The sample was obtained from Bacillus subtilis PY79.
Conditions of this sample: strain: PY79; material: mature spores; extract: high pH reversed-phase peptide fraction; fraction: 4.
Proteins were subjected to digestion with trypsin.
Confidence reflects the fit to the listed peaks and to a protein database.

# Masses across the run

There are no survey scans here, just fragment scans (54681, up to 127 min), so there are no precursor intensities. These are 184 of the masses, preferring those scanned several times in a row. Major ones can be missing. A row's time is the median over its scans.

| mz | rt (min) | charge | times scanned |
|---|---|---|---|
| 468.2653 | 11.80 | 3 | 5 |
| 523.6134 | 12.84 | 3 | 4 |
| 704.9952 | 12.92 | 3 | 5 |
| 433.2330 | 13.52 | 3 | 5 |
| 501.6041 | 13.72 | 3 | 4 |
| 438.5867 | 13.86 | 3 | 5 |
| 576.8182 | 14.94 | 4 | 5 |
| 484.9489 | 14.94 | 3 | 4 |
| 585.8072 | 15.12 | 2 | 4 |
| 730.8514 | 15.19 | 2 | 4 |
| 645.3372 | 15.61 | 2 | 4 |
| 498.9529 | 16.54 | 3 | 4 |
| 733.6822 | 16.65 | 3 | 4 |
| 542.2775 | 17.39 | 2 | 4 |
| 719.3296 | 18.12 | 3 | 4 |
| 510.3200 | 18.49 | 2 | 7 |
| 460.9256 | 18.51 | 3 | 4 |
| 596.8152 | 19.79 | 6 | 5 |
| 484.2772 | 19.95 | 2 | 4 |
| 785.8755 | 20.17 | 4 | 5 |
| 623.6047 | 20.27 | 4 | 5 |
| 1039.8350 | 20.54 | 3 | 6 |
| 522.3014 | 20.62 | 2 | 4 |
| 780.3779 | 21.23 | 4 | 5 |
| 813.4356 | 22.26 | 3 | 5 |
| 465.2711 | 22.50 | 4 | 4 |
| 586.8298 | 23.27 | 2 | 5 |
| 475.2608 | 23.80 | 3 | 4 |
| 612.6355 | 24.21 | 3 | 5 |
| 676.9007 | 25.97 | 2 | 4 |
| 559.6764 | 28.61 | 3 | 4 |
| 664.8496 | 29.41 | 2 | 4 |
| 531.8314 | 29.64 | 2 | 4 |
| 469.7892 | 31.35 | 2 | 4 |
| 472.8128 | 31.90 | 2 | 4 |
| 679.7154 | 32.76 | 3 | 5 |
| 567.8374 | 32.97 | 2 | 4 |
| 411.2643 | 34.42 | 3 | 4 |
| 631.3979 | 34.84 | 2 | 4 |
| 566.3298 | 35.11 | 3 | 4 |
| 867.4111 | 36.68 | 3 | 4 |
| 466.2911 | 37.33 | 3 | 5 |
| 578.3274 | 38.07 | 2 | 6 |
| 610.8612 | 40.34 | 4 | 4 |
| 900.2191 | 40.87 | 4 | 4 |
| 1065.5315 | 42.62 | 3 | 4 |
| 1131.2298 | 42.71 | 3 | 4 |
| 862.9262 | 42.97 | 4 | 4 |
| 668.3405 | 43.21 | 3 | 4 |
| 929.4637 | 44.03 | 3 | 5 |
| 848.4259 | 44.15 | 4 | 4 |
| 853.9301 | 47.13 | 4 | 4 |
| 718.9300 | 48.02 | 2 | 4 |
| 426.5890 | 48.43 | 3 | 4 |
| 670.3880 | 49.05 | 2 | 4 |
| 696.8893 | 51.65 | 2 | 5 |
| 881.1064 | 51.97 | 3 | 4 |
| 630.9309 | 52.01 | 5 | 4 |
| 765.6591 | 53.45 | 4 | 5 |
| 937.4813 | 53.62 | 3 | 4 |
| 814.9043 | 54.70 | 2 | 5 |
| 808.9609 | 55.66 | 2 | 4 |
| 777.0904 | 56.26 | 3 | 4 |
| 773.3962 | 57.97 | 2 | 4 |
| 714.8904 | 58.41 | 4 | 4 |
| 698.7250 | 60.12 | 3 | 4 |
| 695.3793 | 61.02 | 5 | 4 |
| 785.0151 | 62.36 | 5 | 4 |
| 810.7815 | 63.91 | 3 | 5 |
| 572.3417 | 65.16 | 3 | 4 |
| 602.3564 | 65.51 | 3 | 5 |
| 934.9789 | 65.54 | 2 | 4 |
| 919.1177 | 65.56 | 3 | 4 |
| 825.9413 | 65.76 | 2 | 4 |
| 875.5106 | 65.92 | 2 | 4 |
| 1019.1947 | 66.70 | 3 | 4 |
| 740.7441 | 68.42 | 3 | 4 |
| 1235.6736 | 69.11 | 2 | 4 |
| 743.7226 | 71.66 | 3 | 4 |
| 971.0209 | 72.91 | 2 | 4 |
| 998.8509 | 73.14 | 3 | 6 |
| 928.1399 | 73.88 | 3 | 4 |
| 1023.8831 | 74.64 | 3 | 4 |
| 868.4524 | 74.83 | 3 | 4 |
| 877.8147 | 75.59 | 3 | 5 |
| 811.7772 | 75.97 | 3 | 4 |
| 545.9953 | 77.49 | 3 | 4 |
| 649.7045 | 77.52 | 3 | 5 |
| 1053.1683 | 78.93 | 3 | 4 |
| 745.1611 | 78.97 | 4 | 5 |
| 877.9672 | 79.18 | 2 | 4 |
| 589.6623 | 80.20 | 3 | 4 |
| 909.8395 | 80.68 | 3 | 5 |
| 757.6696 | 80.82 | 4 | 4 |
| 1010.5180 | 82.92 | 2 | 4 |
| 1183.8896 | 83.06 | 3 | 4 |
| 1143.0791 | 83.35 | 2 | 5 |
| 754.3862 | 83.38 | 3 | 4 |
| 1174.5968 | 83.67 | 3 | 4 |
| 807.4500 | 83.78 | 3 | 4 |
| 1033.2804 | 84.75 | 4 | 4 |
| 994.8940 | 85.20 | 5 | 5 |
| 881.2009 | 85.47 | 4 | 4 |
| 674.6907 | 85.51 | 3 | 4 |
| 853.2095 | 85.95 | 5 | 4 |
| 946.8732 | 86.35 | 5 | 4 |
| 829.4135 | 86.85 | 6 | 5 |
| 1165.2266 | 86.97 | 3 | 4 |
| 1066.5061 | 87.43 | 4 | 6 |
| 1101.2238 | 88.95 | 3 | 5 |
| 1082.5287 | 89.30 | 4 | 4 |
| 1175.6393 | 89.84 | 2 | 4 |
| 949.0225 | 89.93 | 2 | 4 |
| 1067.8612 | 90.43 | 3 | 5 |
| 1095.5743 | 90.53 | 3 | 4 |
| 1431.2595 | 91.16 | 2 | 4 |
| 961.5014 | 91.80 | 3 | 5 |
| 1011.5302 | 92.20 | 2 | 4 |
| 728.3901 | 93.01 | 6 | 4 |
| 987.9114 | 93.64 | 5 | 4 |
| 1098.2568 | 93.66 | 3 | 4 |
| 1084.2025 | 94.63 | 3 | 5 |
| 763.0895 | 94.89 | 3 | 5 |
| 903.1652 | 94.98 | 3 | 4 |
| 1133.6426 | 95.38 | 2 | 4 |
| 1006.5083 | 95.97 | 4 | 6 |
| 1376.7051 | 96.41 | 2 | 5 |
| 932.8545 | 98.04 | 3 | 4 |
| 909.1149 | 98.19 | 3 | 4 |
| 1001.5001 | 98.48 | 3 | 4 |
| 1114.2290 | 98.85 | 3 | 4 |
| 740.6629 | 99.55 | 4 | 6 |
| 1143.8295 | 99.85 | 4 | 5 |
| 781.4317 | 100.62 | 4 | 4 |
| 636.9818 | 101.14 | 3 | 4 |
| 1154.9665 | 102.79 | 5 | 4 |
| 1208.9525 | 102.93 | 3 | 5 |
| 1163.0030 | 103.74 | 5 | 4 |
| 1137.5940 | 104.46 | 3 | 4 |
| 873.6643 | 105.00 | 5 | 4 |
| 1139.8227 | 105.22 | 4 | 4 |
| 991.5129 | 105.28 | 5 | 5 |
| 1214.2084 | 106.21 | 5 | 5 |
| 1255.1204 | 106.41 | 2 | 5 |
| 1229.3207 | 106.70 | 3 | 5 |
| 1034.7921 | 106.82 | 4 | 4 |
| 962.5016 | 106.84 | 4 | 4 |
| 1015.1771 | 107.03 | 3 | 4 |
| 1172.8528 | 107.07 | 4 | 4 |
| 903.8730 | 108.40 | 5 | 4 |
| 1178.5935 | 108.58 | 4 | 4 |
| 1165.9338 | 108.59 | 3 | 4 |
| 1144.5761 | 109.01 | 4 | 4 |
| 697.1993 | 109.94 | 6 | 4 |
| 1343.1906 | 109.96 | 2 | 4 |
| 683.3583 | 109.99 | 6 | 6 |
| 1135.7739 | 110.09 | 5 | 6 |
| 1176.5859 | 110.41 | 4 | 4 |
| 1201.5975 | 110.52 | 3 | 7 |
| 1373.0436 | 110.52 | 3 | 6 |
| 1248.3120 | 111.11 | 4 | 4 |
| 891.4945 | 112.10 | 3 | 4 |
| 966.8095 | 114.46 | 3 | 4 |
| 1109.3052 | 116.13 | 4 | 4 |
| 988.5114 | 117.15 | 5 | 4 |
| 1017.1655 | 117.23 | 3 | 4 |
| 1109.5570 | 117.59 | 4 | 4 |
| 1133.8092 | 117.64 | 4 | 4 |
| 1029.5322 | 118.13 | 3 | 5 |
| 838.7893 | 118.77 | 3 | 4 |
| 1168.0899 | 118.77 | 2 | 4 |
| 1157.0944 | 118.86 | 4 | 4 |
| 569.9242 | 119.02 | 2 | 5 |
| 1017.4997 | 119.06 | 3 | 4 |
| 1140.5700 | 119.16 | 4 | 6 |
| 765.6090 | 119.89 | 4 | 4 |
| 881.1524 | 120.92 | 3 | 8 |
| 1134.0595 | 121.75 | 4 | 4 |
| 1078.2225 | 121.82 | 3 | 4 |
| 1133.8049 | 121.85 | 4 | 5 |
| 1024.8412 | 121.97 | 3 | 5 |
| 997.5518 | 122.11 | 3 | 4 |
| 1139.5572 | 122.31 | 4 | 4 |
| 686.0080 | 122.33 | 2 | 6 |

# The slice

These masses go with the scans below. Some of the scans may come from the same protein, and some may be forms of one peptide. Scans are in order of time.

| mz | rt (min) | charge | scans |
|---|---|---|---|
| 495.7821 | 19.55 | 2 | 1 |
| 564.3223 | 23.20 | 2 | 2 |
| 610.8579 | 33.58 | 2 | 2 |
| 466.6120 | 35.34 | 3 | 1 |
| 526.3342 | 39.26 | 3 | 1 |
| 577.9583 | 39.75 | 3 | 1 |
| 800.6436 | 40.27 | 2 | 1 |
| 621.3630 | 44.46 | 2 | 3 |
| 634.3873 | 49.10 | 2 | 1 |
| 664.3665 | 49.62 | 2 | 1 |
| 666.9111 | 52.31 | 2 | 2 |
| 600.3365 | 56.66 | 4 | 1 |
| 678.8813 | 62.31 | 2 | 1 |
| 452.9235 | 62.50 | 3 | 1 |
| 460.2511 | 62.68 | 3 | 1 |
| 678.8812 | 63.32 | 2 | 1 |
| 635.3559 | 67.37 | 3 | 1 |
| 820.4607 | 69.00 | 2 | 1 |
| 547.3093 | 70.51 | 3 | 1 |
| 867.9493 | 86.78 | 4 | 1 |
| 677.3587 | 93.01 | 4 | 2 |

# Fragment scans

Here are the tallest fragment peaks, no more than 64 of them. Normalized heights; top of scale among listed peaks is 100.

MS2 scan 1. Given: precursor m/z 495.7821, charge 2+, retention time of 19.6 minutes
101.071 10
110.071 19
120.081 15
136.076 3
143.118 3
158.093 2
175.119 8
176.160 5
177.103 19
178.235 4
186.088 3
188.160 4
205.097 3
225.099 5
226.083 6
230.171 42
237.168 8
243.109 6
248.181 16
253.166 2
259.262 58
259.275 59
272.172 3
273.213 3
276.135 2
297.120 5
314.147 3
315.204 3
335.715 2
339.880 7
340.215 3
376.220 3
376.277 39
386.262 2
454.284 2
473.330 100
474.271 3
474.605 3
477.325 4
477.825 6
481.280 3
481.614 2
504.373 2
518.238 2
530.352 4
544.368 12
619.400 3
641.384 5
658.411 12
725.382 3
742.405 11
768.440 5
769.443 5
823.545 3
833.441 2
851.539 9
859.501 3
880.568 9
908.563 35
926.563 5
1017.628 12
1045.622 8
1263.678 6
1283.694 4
Match: GFQNAPK(tmt) (secure, 98%)
Source protein: Ribonuclease R (rnr, O32231)
Peaks accounted for:
376.277	y1
473.330	y2
544.368	y3
658.411	y4
205.097	b2
518.238	b5
641.384	y4-17
769.443	y5-17
177.103	a2
314.147	QNA internal
101.071	Q immonium
120.081	F immonium
230.171	cleaved tag

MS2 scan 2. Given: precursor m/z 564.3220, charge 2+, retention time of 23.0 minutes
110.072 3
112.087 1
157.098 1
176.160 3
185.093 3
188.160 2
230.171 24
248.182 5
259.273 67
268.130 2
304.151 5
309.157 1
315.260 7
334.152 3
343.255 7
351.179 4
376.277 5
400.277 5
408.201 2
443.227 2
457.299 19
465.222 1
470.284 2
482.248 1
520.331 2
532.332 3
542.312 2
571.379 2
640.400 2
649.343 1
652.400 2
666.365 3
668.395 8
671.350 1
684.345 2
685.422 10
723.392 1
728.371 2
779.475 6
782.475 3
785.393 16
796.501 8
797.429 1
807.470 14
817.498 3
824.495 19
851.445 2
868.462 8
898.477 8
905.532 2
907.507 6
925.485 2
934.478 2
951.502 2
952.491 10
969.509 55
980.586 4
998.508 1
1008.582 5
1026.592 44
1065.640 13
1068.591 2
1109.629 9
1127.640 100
Match: (tmt)-LGGPNRPST (secure, 99%)
Source protein: Small, acid-soluble spore protein M (sspM, Q7WY65)
Peaks accounted for:
304.151	y3
671.350	y6
728.371	y7
785.393	y8
343.255	b1
400.277	b2
457.299	b3
668.395	b5
824.495	b6
1008.582	b8
443.227	y4-17
807.470	b6-17
315.260	a1
640.400	a5
796.501	a6
980.586	a8
1127.640	precursor
112.087	R-17 immonium
230.171	cleaved tag

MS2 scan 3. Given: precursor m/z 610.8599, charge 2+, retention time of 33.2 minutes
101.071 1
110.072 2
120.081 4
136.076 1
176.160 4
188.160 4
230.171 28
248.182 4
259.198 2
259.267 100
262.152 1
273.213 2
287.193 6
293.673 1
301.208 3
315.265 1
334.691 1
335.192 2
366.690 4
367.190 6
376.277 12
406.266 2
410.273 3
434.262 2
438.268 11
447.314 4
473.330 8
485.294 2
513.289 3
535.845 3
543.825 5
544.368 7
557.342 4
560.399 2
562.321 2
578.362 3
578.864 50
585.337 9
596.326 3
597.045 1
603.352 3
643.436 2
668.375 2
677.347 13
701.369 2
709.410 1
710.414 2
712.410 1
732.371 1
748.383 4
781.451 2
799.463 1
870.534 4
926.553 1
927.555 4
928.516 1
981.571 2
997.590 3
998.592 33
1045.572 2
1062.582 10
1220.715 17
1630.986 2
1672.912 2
Compared with scan 1, this peptide measures about 230.16 Da heavier. Shared peaks include scan 1's y1, y2 and y3. Moved by the same mass: that scan's b5 to 748.383.
Match: (tmt)-GFQN(deam)APK(tmt) (probable, 85%); anything else (outside chance, 15%)
Source protein: Ribonuclease R (rnr, O32231)
Peaks accounted for:
376.277	y1
473.330	y2
544.368	y3
287.193	b1
434.262	b2
562.321	b3
677.347	b4
748.383	b5
259.198	a1
406.266	a2
1220.715	precursor
101.071	Q immonium
120.081	F immonium
230.171	cleaved tag

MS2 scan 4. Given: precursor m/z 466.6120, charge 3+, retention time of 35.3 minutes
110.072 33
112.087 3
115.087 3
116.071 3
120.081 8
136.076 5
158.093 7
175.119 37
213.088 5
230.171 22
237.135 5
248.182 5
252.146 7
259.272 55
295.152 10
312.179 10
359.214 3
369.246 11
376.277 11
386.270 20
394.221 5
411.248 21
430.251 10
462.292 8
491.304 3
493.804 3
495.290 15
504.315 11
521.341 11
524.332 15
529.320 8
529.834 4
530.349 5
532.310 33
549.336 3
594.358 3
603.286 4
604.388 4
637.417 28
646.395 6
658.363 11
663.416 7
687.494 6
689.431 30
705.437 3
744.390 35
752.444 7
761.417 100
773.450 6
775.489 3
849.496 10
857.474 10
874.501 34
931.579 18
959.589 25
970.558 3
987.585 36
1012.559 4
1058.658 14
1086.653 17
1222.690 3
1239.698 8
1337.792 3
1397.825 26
Match: (tmt)-RYPDLIVHR (secure, 99%)
Source protein: Ribonuclease R (rnr, O32231)
Peaks accounted for:
175.119	y1
312.179	y2
411.248	y3
524.332	y4
637.417	y5
752.444	y6
849.496	y7
1012.559	y8
386.270	b1
549.336	b2
646.395	b3
761.417	b4
874.501	b5
987.585	b6
1086.653	b7
158.093	y1-17
295.152	y2-17
394.221	y3-17
532.310	b2-17
744.390	b4-17
857.474	b5-17
970.558	b6-17
521.341	a2
959.589	a6
1058.658	a7
1397.825	precursor
213.088	PD internal
237.135	VH internal
110.072	H immonium
112.087	R-17 immonium
136.076	Y immonium
230.171	cleaved tag

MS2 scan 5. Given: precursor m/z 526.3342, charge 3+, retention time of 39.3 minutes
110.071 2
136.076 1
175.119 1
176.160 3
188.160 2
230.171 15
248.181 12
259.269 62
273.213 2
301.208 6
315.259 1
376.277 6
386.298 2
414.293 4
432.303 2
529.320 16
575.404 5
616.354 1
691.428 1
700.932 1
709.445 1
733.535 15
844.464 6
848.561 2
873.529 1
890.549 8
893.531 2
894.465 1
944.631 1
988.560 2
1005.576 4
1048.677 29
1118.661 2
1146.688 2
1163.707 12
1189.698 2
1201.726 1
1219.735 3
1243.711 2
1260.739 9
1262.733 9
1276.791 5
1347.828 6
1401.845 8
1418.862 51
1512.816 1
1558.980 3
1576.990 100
Match: (tmt)-AIDSLDK(tmt)K(tmt) (secure, 99%)
Source protein: Small, acid-soluble spore protein M (sspM, Q7WY65)
Peaks accounted for:
376.277	y1
733.535	y2
848.561	y3
1048.677	y5
1163.707	y6
1276.791	y7
301.208	b1
414.293	b2
529.320	b3
616.354	b4
844.464	b6
1201.726	b7
1146.688	y6-17
273.213	a1
386.298	a2
1576.990	precursor
230.171	cleaved tag

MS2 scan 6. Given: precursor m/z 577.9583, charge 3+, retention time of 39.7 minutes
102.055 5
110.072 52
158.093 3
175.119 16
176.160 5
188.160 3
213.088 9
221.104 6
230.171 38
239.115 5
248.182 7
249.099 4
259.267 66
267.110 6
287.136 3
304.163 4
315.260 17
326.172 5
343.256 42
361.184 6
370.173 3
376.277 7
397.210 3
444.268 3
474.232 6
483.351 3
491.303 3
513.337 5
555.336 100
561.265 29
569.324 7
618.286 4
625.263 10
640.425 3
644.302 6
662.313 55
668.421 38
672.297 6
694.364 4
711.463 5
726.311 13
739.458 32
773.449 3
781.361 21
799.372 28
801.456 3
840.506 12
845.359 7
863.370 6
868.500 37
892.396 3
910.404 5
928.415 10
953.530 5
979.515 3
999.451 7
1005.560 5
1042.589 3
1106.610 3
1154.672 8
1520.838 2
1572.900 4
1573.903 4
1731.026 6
Match: (tmt)-LPDIAEHTSSM(ox)ER isolated at M+1 (secure, 99%)
Source protein: Ribonuclease R (rnr, O32231)
Peaks accounted for:
175.119	y1
304.163	y2
625.263	y5
726.311	y6
863.370	y7
343.256	b1
555.336	b3
668.421	b4
739.458	b5
868.500	b6
1005.560	b7
1106.610	b8
158.093	y1-17
287.136	y2-17
474.232	y4-64
561.265	y5-64
662.313	y6-64
799.372	y7-64
845.359	y7-18
928.415	y8-64
999.451	y9-64
315.260	a1
640.425	a4
711.463	a5
840.506	a6
213.088	PD internal
221.104	HT-18 internal
239.115	HT internal
249.099	EH-18 internal
267.110	EH internal
326.172	PDI internal
397.210	PDIA internal
102.055	E immonium
110.072	H immonium
230.171	cleaved tag

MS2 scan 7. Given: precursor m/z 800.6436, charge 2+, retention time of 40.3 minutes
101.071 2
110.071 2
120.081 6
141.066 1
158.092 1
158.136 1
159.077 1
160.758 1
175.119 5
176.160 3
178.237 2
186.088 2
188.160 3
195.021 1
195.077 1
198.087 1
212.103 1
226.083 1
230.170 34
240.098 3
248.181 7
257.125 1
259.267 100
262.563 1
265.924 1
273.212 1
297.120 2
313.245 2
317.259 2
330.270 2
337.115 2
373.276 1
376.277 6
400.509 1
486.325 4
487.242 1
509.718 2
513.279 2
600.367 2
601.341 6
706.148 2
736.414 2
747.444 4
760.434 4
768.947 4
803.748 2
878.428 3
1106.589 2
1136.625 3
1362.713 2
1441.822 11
Match: no peptide assigned

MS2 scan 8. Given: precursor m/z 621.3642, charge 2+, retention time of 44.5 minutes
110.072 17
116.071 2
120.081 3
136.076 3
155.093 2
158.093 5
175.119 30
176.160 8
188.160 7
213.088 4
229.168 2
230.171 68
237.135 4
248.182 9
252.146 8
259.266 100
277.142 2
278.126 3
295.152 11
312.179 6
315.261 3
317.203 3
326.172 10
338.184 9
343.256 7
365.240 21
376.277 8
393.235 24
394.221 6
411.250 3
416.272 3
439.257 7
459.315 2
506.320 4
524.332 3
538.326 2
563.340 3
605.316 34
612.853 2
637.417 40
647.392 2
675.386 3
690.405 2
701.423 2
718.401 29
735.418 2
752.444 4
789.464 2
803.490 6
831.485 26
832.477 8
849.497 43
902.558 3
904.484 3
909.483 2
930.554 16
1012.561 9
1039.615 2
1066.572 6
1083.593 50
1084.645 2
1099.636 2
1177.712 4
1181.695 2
Relative to scan 4, the neutral mass is about 156.10 Da lighter. The peaks in common include scan 4's y1, y2, y3, y4, y5, y6 and y7. Shifted by that mass: scan 4's b2 to 393.235 (b1 here), b4 to 605.316 (b3 here), b5 to 718.401 (b4 here), b6 to 831.485 (b5 here), b7 to 930.554 (b6 here).
Match: (tmt)-YPDLIVHR (secure, 99%)
Source protein: Ribonuclease R (rnr, O32231)
Peaks accounted for:
175.119	y1
312.179	y2
411.250	y3
524.332	y4
637.417	y5
752.444	y6
849.497	y7
393.235	b1
605.316	b3
718.401	b4
831.485	b5
930.554	b6
158.093	y1-17
295.152	y2-17
394.221	y3-17
506.320	y4-18
735.418	y6-17
832.477	y7-17
365.240	a1
690.405	a4
803.490	a5
902.558	a6
612.853	precursor-17(2+)
213.088	PD internal
237.135	VH internal
326.172	PDL internal
439.257	PDLI internal
538.326	PDLIV internal
675.386	PDLIVH internal
110.072	H immonium
136.076	Y immonium
230.171	cleaved tag

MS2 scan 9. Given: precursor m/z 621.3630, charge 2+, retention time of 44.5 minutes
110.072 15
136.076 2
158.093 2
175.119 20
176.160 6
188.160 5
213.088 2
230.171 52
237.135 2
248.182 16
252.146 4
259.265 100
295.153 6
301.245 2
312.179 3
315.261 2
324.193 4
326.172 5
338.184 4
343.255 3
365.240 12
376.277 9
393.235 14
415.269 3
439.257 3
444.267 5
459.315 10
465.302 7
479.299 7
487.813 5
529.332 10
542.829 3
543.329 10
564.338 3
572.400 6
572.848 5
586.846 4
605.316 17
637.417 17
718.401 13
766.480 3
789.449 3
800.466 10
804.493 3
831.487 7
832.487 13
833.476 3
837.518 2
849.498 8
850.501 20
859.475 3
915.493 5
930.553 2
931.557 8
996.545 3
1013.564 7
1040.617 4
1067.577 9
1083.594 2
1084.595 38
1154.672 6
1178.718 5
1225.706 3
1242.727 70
Same precursor as scan 8 and at about the same time. The peaks in common include that scan's b3, b4, b5, b6, y1, y2, y5 and y7.
Match: (tmt)-YPDLIVHR (secure, 99%)
Source protein: Ribonuclease R (rnr, O32231)
Peaks accounted for:
175.119	y1
312.179	y2
637.417	y5
849.498	y7
393.235	b1
605.316	b3
718.401	b4
831.487	b5
930.553	b6
158.093	y1-17
295.153	y2-17
365.240	a1
326.172	PDL internal
439.257	PDLI internal
110.072	H immonium
136.076	Y immonium
230.171	cleaved tag

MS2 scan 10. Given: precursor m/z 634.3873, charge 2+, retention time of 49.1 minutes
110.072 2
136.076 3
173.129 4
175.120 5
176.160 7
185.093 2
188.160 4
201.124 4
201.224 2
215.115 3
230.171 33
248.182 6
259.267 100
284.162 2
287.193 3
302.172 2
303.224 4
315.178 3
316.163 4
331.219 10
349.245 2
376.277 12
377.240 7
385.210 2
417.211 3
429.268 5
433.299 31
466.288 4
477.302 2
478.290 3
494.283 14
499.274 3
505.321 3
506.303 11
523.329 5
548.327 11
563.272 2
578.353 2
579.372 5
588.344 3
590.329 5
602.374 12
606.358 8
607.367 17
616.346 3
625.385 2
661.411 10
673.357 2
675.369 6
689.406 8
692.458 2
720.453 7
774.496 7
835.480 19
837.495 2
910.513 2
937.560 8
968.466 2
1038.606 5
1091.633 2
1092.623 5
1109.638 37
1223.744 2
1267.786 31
Match: (tmt)-TYLIN(deam)GK(tmt) (secure, 99%)
Source protein: Ribonuclease R (rnr, O32231)
Peaks accounted for:
376.277	y1
433.299	y2
548.327	y3
661.411	y4
774.496	y5
937.560	y6
331.219	b1
494.283	b2
607.367	b3
720.453	b4
835.480	b5
303.224	a1
466.288	a2
579.372	a3
692.458	a4
625.385	precursor-18(2+)
136.076	Y immonium
230.171	cleaved tag

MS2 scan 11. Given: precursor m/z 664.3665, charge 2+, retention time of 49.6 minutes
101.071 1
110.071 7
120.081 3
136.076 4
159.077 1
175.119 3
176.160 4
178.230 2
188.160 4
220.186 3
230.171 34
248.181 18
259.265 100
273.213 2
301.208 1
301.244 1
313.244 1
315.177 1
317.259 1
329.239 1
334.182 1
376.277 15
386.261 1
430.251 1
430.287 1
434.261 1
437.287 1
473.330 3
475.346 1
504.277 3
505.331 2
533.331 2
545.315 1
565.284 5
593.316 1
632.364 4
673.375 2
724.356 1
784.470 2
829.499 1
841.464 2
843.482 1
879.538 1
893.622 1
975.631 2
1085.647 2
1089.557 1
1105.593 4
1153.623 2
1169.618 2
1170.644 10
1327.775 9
Match: (tmt)-AEYMLDK(tmt) (probable, 90%)
Source protein: Ribonuclease R (rnr, O32231)
Peaks accounted for:
376.277	y1
301.208	b1
430.251	b2
593.316	b3
724.356	b4
273.213	a1
136.076	Y immonium
230.171	cleaved tag

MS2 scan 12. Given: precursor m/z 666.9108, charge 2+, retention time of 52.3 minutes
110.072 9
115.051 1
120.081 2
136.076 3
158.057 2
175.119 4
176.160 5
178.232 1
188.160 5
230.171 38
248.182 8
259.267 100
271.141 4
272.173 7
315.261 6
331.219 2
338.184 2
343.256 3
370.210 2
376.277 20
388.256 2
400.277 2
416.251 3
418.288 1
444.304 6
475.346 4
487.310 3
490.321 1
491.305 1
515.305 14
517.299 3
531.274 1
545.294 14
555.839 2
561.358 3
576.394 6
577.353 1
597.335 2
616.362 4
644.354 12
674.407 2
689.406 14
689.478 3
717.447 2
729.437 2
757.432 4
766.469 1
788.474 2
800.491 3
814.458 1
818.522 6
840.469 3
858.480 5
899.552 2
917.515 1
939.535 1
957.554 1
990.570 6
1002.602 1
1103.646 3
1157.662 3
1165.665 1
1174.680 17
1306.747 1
Match: (tmt)-IGDEITVK(tmt) (secure, 99%)
Source protein: Ribonuclease R (rnr, O32231)
Peaks accounted for:
376.277	y1
475.346	y2
576.394	y3
689.478	y4
818.522	y5
990.570	y7
343.256	b1
400.277	b2
515.305	b3
757.432	b5
858.480	b6
957.554	b7
840.469	b6-18
939.535	b7-18
315.261	a1
487.310	a3
729.437	a5
230.171	cleaved tag

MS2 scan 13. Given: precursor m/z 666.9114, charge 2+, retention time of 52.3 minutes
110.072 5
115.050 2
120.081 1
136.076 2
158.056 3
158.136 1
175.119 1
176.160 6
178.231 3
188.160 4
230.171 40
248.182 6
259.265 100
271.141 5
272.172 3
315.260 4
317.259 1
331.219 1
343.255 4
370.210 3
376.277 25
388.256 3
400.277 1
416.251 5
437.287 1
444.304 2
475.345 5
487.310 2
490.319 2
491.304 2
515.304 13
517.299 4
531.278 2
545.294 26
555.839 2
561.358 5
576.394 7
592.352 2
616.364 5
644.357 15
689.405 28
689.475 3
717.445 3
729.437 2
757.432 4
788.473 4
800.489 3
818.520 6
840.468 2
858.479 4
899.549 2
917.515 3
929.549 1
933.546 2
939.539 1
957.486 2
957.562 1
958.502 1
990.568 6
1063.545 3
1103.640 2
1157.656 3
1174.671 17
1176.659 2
Same precursor as scan 12 and at about the same time. Recurring here: that scan's b5, b6, y1, y2, y3, y4, y5 and y7.
Match: (tmt)-IGDEITVK(tmt) (secure, 99%)
Source protein: Ribonuclease R (rnr, O32231)
Peaks accounted for:
376.277	y1
475.345	y2
576.394	y3
689.475	y4
818.520	y5
933.546	y6
990.568	y7
343.255	b1
400.277	b2
515.304	b3
757.432	b5
858.479	b6
840.468	b6-18
939.539	b7-18
315.260	a1
487.310	a3
729.437	a5
230.171	cleaved tag

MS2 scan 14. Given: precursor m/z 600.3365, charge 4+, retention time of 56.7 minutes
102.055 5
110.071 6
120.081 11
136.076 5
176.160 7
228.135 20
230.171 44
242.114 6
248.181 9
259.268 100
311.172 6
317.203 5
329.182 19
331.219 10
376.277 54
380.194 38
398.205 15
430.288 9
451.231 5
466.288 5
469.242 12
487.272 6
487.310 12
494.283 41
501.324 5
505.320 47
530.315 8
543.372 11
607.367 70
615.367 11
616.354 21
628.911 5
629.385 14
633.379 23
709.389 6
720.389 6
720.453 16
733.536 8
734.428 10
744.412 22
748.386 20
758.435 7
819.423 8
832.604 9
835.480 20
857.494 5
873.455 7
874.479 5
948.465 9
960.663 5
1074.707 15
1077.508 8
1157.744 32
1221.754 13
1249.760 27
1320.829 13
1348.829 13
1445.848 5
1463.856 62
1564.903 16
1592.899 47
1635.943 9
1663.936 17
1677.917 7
Match: (tmt)-TYLIN(deam)GK(tmt)VDEATQEK(tmt) isolated at M+1 (probable, 90%)
Source protein: Ribonuclease R (rnr, O32231)
Peaks accounted for:
376.277	y1
505.320	y2
633.379	y3
734.428	y4
1677.917	y11
331.219	b1
494.283	b2
607.367	b3
720.453	b4
835.480	b5
1249.760	b7
1348.829	b8
1463.856	b9
1592.899	b10
1663.936	b11
487.310	y2-18
615.367	y3-18
616.354	y3-17
1445.848	b9-18
466.288	a2
1320.829	a8
1564.903	a10
1635.943	a11
530.315	N(deam)GK(tmt) internal
629.385	N(deam)GK(tmt)V internal
102.055	E immonium
136.076	Y immonium
230.171	cleaved tag

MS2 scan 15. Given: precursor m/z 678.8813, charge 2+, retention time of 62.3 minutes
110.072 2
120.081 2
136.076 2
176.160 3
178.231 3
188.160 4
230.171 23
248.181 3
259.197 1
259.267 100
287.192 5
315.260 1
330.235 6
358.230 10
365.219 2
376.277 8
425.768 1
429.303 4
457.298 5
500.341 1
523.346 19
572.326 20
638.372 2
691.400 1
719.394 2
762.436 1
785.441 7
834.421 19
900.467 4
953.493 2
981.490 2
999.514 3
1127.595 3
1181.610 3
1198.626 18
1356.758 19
Match: (tmt)-GAVDFDFK(tmt) (secure, 99%)
Source protein: Ribonuclease R (rnr, O32231)
Peaks accounted for:
376.277	y1
523.346	y2
638.372	y3
785.441	y4
900.467	y5
287.192	b1
358.230	b2
457.298	b3
572.326	b4
719.394	b5
834.421	b6
981.490	b7
259.197	a1
330.235	a2
429.303	a3
691.400	a5
953.493	a7
1356.758	precursor
120.081	F immonium
230.171	cleaved tag

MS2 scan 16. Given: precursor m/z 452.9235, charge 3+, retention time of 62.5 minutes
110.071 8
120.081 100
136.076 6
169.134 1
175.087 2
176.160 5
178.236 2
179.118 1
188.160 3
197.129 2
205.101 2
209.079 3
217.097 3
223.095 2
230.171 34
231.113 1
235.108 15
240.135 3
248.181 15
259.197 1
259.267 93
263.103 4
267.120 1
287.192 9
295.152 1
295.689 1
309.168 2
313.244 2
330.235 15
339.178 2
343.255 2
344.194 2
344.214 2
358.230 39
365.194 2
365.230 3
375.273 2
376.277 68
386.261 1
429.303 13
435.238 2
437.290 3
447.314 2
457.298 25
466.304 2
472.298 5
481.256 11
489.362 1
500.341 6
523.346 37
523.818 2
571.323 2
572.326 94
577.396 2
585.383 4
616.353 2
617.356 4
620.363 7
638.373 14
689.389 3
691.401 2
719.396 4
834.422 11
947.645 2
The same neutral mass as scan 15, in a different charge state and at about the same time. Recurring here: that scan's b2, b3, b4, b5, b6, y1, y2 and y3.
Match: (tmt)-GAVDFDFK(tmt) (secure, 99%)
Source protein: Ribonuclease R (rnr, O32231)
Peaks accounted for:
376.277	y1
523.346	y2
638.373	y3
287.192	b1
358.230	b2
457.298	b3
572.326	b4
719.396	b5
834.422	b6
620.363	y3-18
259.197	a1
330.235	a2
429.303	a3
691.401	a5
235.108	DF-28 internal
263.103	DF internal
120.081	F immonium
230.171	cleaved tag

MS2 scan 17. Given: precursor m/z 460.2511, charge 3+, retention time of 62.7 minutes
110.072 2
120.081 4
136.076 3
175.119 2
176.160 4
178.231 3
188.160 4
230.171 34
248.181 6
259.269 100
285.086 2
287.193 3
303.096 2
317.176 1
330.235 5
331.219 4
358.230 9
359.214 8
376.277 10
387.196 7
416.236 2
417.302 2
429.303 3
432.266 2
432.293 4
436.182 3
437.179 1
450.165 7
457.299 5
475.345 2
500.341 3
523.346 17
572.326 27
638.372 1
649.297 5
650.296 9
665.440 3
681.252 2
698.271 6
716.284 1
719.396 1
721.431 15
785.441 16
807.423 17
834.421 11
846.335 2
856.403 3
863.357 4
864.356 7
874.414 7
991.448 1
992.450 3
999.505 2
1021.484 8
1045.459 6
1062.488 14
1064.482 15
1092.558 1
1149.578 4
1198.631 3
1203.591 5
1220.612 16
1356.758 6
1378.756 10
Relative to scan 16, this peptide measures about 21.98 Da heavier. Shared peaks include scan 16's b1, b2, b3, b4, b5, y1 and y2. Moved by the same mass: scan 16's b6 to 856.403.
Match: (tmt)-GAVDFDFK(tmt) and a sodium ion in place of a proton (+21.982 Da), position not fixed by the fragments (probable, 90%)
Source protein: Ribonuclease R (rnr, O32231)
Peaks accounted for:
376.277	y1
523.346	y2
807.423	y4
1092.558	y7
287.193	b1
358.230	b2
457.299	b3
572.326	b4
719.396	b5
856.403	b6
330.235	a2
429.303	a3
120.081	F immonium
230.171	cleaved tag

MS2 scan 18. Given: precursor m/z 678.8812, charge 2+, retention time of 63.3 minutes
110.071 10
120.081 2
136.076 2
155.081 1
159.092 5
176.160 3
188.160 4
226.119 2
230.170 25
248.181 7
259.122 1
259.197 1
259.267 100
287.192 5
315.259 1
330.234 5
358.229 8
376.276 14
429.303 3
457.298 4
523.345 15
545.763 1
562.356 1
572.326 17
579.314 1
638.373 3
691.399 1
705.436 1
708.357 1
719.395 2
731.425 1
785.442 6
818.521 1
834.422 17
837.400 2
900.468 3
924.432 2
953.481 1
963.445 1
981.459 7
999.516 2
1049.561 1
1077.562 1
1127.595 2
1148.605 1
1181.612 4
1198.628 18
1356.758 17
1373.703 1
Same precursor as scan 15. The peaks in common include that scan's b4, b5, b6, y1, y2, y3, y4 and y5.
Match: (tmt)-GAVDFDFK(tmt) (secure, 99%)
Source protein: Ribonuclease R (rnr, O32231)
Peaks accounted for:
376.276	y1
523.345	y2
638.373	y3
785.442	y4
900.468	y5
287.192	b1
358.229	b2
457.298	b3
572.326	b4
719.395	b5
834.422	b6
259.197	a1
330.234	a2
429.303	a3
691.399	a5
1356.758	precursor
120.081	F immonium
230.170	cleaved tag

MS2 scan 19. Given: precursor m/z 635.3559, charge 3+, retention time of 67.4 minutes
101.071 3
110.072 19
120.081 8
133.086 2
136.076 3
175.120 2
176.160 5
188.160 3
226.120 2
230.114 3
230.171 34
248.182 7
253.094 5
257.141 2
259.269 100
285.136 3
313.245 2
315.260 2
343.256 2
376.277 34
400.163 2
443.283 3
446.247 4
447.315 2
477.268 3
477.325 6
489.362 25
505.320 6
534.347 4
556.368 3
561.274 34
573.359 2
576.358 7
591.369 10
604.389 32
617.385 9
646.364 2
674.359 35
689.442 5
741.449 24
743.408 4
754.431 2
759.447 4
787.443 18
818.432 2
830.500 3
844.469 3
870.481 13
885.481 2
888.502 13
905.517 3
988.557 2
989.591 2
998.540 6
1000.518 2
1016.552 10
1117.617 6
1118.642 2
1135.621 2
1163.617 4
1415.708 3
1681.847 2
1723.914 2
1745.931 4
Match: (tmt)-TDDLITQFHDIK(tmt) (secure, 99%)
Source protein: Uncharacterized protein YtqA (ytqA, O35008)
Peaks accounted for:
376.277	y1
489.362	y2
604.389	y3
741.449	y4
1117.617	y7
446.247	b2
561.274	b3
674.359	b4
787.443	b5
1016.552	b7
1163.617	b8
1415.708	b10
870.481	b6-18
998.540	b7-18
646.364	a4
759.447	a5
988.557	a7
1135.621	a8
230.114	TQ internal
253.094	HD internal
257.141	FH-28 internal
285.136	FH internal
400.163	FHD internal
101.071	Q immonium
110.072	H immonium
120.081	F immonium
230.171	cleaved tag

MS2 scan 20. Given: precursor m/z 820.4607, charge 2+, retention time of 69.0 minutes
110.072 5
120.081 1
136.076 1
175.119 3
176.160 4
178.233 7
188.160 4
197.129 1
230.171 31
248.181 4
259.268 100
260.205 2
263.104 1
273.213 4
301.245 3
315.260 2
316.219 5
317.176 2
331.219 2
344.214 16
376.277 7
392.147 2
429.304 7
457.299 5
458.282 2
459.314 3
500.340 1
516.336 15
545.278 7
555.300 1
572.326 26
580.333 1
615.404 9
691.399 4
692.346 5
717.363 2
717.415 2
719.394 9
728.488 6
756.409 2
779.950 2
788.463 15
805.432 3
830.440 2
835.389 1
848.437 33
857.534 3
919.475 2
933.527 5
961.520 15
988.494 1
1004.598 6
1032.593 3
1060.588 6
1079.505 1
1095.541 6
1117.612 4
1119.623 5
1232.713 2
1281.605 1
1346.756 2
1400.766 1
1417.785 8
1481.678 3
Match: (tmt)-NIDFEIVGM(ox)K(tmt) (secure, 99%)
Source protein: Ribonuclease R (rnr, O32231)
Peaks accounted for:
376.277	y1
580.333	y3
344.214	b1
457.299	b2
572.326	b3
719.394	b4
848.437	b5
961.520	b6
1060.588	b7
1117.612	b8
459.314	y2-64
516.336	y3-64
615.404	y4-64
728.488	y5-64
857.534	y6-64
1004.598	y7-64
1119.623	y8-64
1232.713	y9-64
555.300	b3-17
316.219	a1
429.304	a2
691.399	a4
933.527	a6
1032.593	a7
788.463	precursor-64(2+)
392.147	DFE internal
120.081	F immonium
230.171	cleaved tag
Likely interfering peptide: (tmt)-EADFINC(cam)VTWR/2 at m/z 820.41, with y1 175.119, b3 545.278, b4 692.346, b5 805.432, y6 835.389, b6 919.475, b7 1079.505, y8 1095.541, y10 1281.605

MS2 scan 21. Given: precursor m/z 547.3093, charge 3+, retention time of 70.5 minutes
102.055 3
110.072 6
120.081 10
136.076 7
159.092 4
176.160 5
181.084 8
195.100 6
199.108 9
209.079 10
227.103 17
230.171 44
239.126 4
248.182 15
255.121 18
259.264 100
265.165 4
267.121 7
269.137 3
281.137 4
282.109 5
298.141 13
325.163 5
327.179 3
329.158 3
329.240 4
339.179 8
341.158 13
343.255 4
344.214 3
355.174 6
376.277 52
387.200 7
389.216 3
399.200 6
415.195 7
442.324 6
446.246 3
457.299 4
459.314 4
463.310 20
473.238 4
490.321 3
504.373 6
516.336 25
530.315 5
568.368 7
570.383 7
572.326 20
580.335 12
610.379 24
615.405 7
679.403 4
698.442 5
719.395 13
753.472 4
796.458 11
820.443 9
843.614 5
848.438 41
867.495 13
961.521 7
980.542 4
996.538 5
Same neutral mass as scan 20, at another charge, but 2 min later. The peaks in common include that scan's b1, b2, b3, b4, b5, b6, y1 and y3.
Match: (tmt)-NIDFEIVGM(ox)K(tmt) (secure, 99%)
Source protein: Ribonuclease R (rnr, O32231)
Peaks accounted for:
376.277	y1
580.335	y3
679.403	y4
344.214	b1
457.299	b2
572.326	b3
719.395	b4
848.438	b5
961.521	b6
459.314	y2-64
516.336	y3-64
615.405	y4-64
820.443	a5
102.055	E immonium
120.081	F immonium
230.171	cleaved tag

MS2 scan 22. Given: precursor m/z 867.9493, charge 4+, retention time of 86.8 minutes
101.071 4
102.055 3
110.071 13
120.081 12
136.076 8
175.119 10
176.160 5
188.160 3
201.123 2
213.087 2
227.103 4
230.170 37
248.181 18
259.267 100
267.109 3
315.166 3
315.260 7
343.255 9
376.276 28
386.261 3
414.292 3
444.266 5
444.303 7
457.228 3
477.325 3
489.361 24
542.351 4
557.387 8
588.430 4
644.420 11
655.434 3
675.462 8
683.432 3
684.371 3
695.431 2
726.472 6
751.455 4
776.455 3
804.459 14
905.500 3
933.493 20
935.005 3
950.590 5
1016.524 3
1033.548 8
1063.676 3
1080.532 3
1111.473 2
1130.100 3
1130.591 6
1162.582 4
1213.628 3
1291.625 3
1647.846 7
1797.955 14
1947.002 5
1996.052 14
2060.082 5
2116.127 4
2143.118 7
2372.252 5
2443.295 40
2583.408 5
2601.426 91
Match: (tmt)-LTLSC(cam)EM(ox)TIN(deam)SQGQVTEHEIFQSVIK(tmt) isolated at M+1 (uncertain, 50%); (tmt)-LTLSC(cam)EM(ox)TINSQ(deam)GQVTEHEIFQSVIK(tmt) isolated at M+1 (outside chance, 20%); (tmt)-LTLSC(cam)EM(ox)TIN(deam)SQ(deam)GQVTEHEIFQSVIK(tmt) (outside chance, 10%); (tmt)-LTLSC(cam)EM(ox)TIN(deam)SQGQ(deam)VTEHEIFQSVIK(tmt) (outside chance, 5%)
Source protein: Ribonuclease R (rnr, O32231)
Peaks accounted for (top candidate):
376.276	y1
489.361	y2
588.430	y3
675.462	y4
950.590	y6
1063.676	y7
343.255	b1
444.303	b2
557.387	b3
644.420	b4
933.493	b6
1080.532	b7
1016.524	b7-64
315.260	a1
905.500	a6
315.166	QSV internal
101.071	Q immonium
102.055	E immonium
110.071	H immonium
120.081	F immonium
230.170	cleaved tag

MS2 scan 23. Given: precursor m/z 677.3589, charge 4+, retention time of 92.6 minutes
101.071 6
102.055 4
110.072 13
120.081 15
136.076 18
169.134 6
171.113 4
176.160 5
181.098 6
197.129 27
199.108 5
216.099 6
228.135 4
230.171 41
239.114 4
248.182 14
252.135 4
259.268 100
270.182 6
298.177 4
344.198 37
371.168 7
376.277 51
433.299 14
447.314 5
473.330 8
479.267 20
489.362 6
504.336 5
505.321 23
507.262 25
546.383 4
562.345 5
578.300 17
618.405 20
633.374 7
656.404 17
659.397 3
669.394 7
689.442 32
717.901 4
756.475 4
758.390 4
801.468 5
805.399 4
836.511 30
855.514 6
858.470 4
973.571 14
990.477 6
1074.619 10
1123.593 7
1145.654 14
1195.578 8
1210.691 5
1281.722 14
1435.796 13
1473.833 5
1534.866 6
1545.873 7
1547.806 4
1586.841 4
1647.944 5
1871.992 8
Match: no confident match

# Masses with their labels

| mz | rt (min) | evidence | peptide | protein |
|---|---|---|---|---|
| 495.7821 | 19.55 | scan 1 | GFQNAPK(tmt) | rnr |
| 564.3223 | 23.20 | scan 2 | (tmt)-LGGPNRPST | sspM |
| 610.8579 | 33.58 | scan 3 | (tmt)-GFQN(deam)APK(tmt) | rnr |
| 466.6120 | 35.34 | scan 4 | (tmt)-RYPDLIVHR | rnr |
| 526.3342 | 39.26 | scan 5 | (tmt)-AIDSLDK(tmt)K(tmt) | sspM |
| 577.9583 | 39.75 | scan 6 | (tmt)-LPDIAEHTSSM(ox)ER isolated at M+1 | rnr |
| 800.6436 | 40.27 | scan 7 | unlabelled | - |
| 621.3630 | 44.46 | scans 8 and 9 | (tmt)-YPDLIVHR | rnr |
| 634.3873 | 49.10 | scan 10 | (tmt)-TYLIN(deam)GK(tmt) | rnr |
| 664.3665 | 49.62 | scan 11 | (tmt)-AEYMLDK(tmt) | rnr |
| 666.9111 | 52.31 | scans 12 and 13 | (tmt)-IGDEITVK(tmt) | rnr |
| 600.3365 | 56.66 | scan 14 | (tmt)-TYLIN(deam)GK(tmt)VDEATQEK(tmt) isolated at M+1 | rnr |
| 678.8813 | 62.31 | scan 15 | (tmt)-GAVDFDFK(tmt) | rnr |
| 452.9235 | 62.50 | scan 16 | (tmt)-GAVDFDFK(tmt) | rnr |
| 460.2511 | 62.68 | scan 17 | (tmt)-GAVDFDFK(tmt) with a sodium ion in place of a proton (+21.982 Da) (unlocalised) | rnr |
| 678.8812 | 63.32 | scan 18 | (tmt)-GAVDFDFK(tmt) | rnr |
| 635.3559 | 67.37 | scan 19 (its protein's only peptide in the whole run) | (tmt)-TDDLITQFHDIK(tmt) | ytqA (rests on one peptide) |
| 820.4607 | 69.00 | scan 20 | (tmt)-NIDFEIVGM(ox)K(tmt) | rnr |
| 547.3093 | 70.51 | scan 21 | (tmt)-NIDFEIVGM(ox)K(tmt) | rnr |
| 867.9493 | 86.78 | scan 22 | (tmt)-LTLSC(cam)EM(ox)TIN(deam)SQGQVTEHEIFQSVIK(tmt) isolated at M+1 (modification uncertain) | rnr |
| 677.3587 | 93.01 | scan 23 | unlabelled | - |

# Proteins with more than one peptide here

- Scans 1, 3, 4, 6, 8, 9, 10, 11, 12, 13, 14, 15, 16, 17, 18, 20, 21 and 22: 11 peptides of Ribonuclease R (rnr, O32231). These scans cover residues 339-364, 414-421, 562-570, 574-588, 593-605, 620-626, 685-692, 702-711 and 766-772 of its 779 residues.
- Scans 2 and 5: 2 peptides of Small, acid-soluble spore protein M (sspM, Q7WY65). These scans cover residues 18-34 of its 34 residues.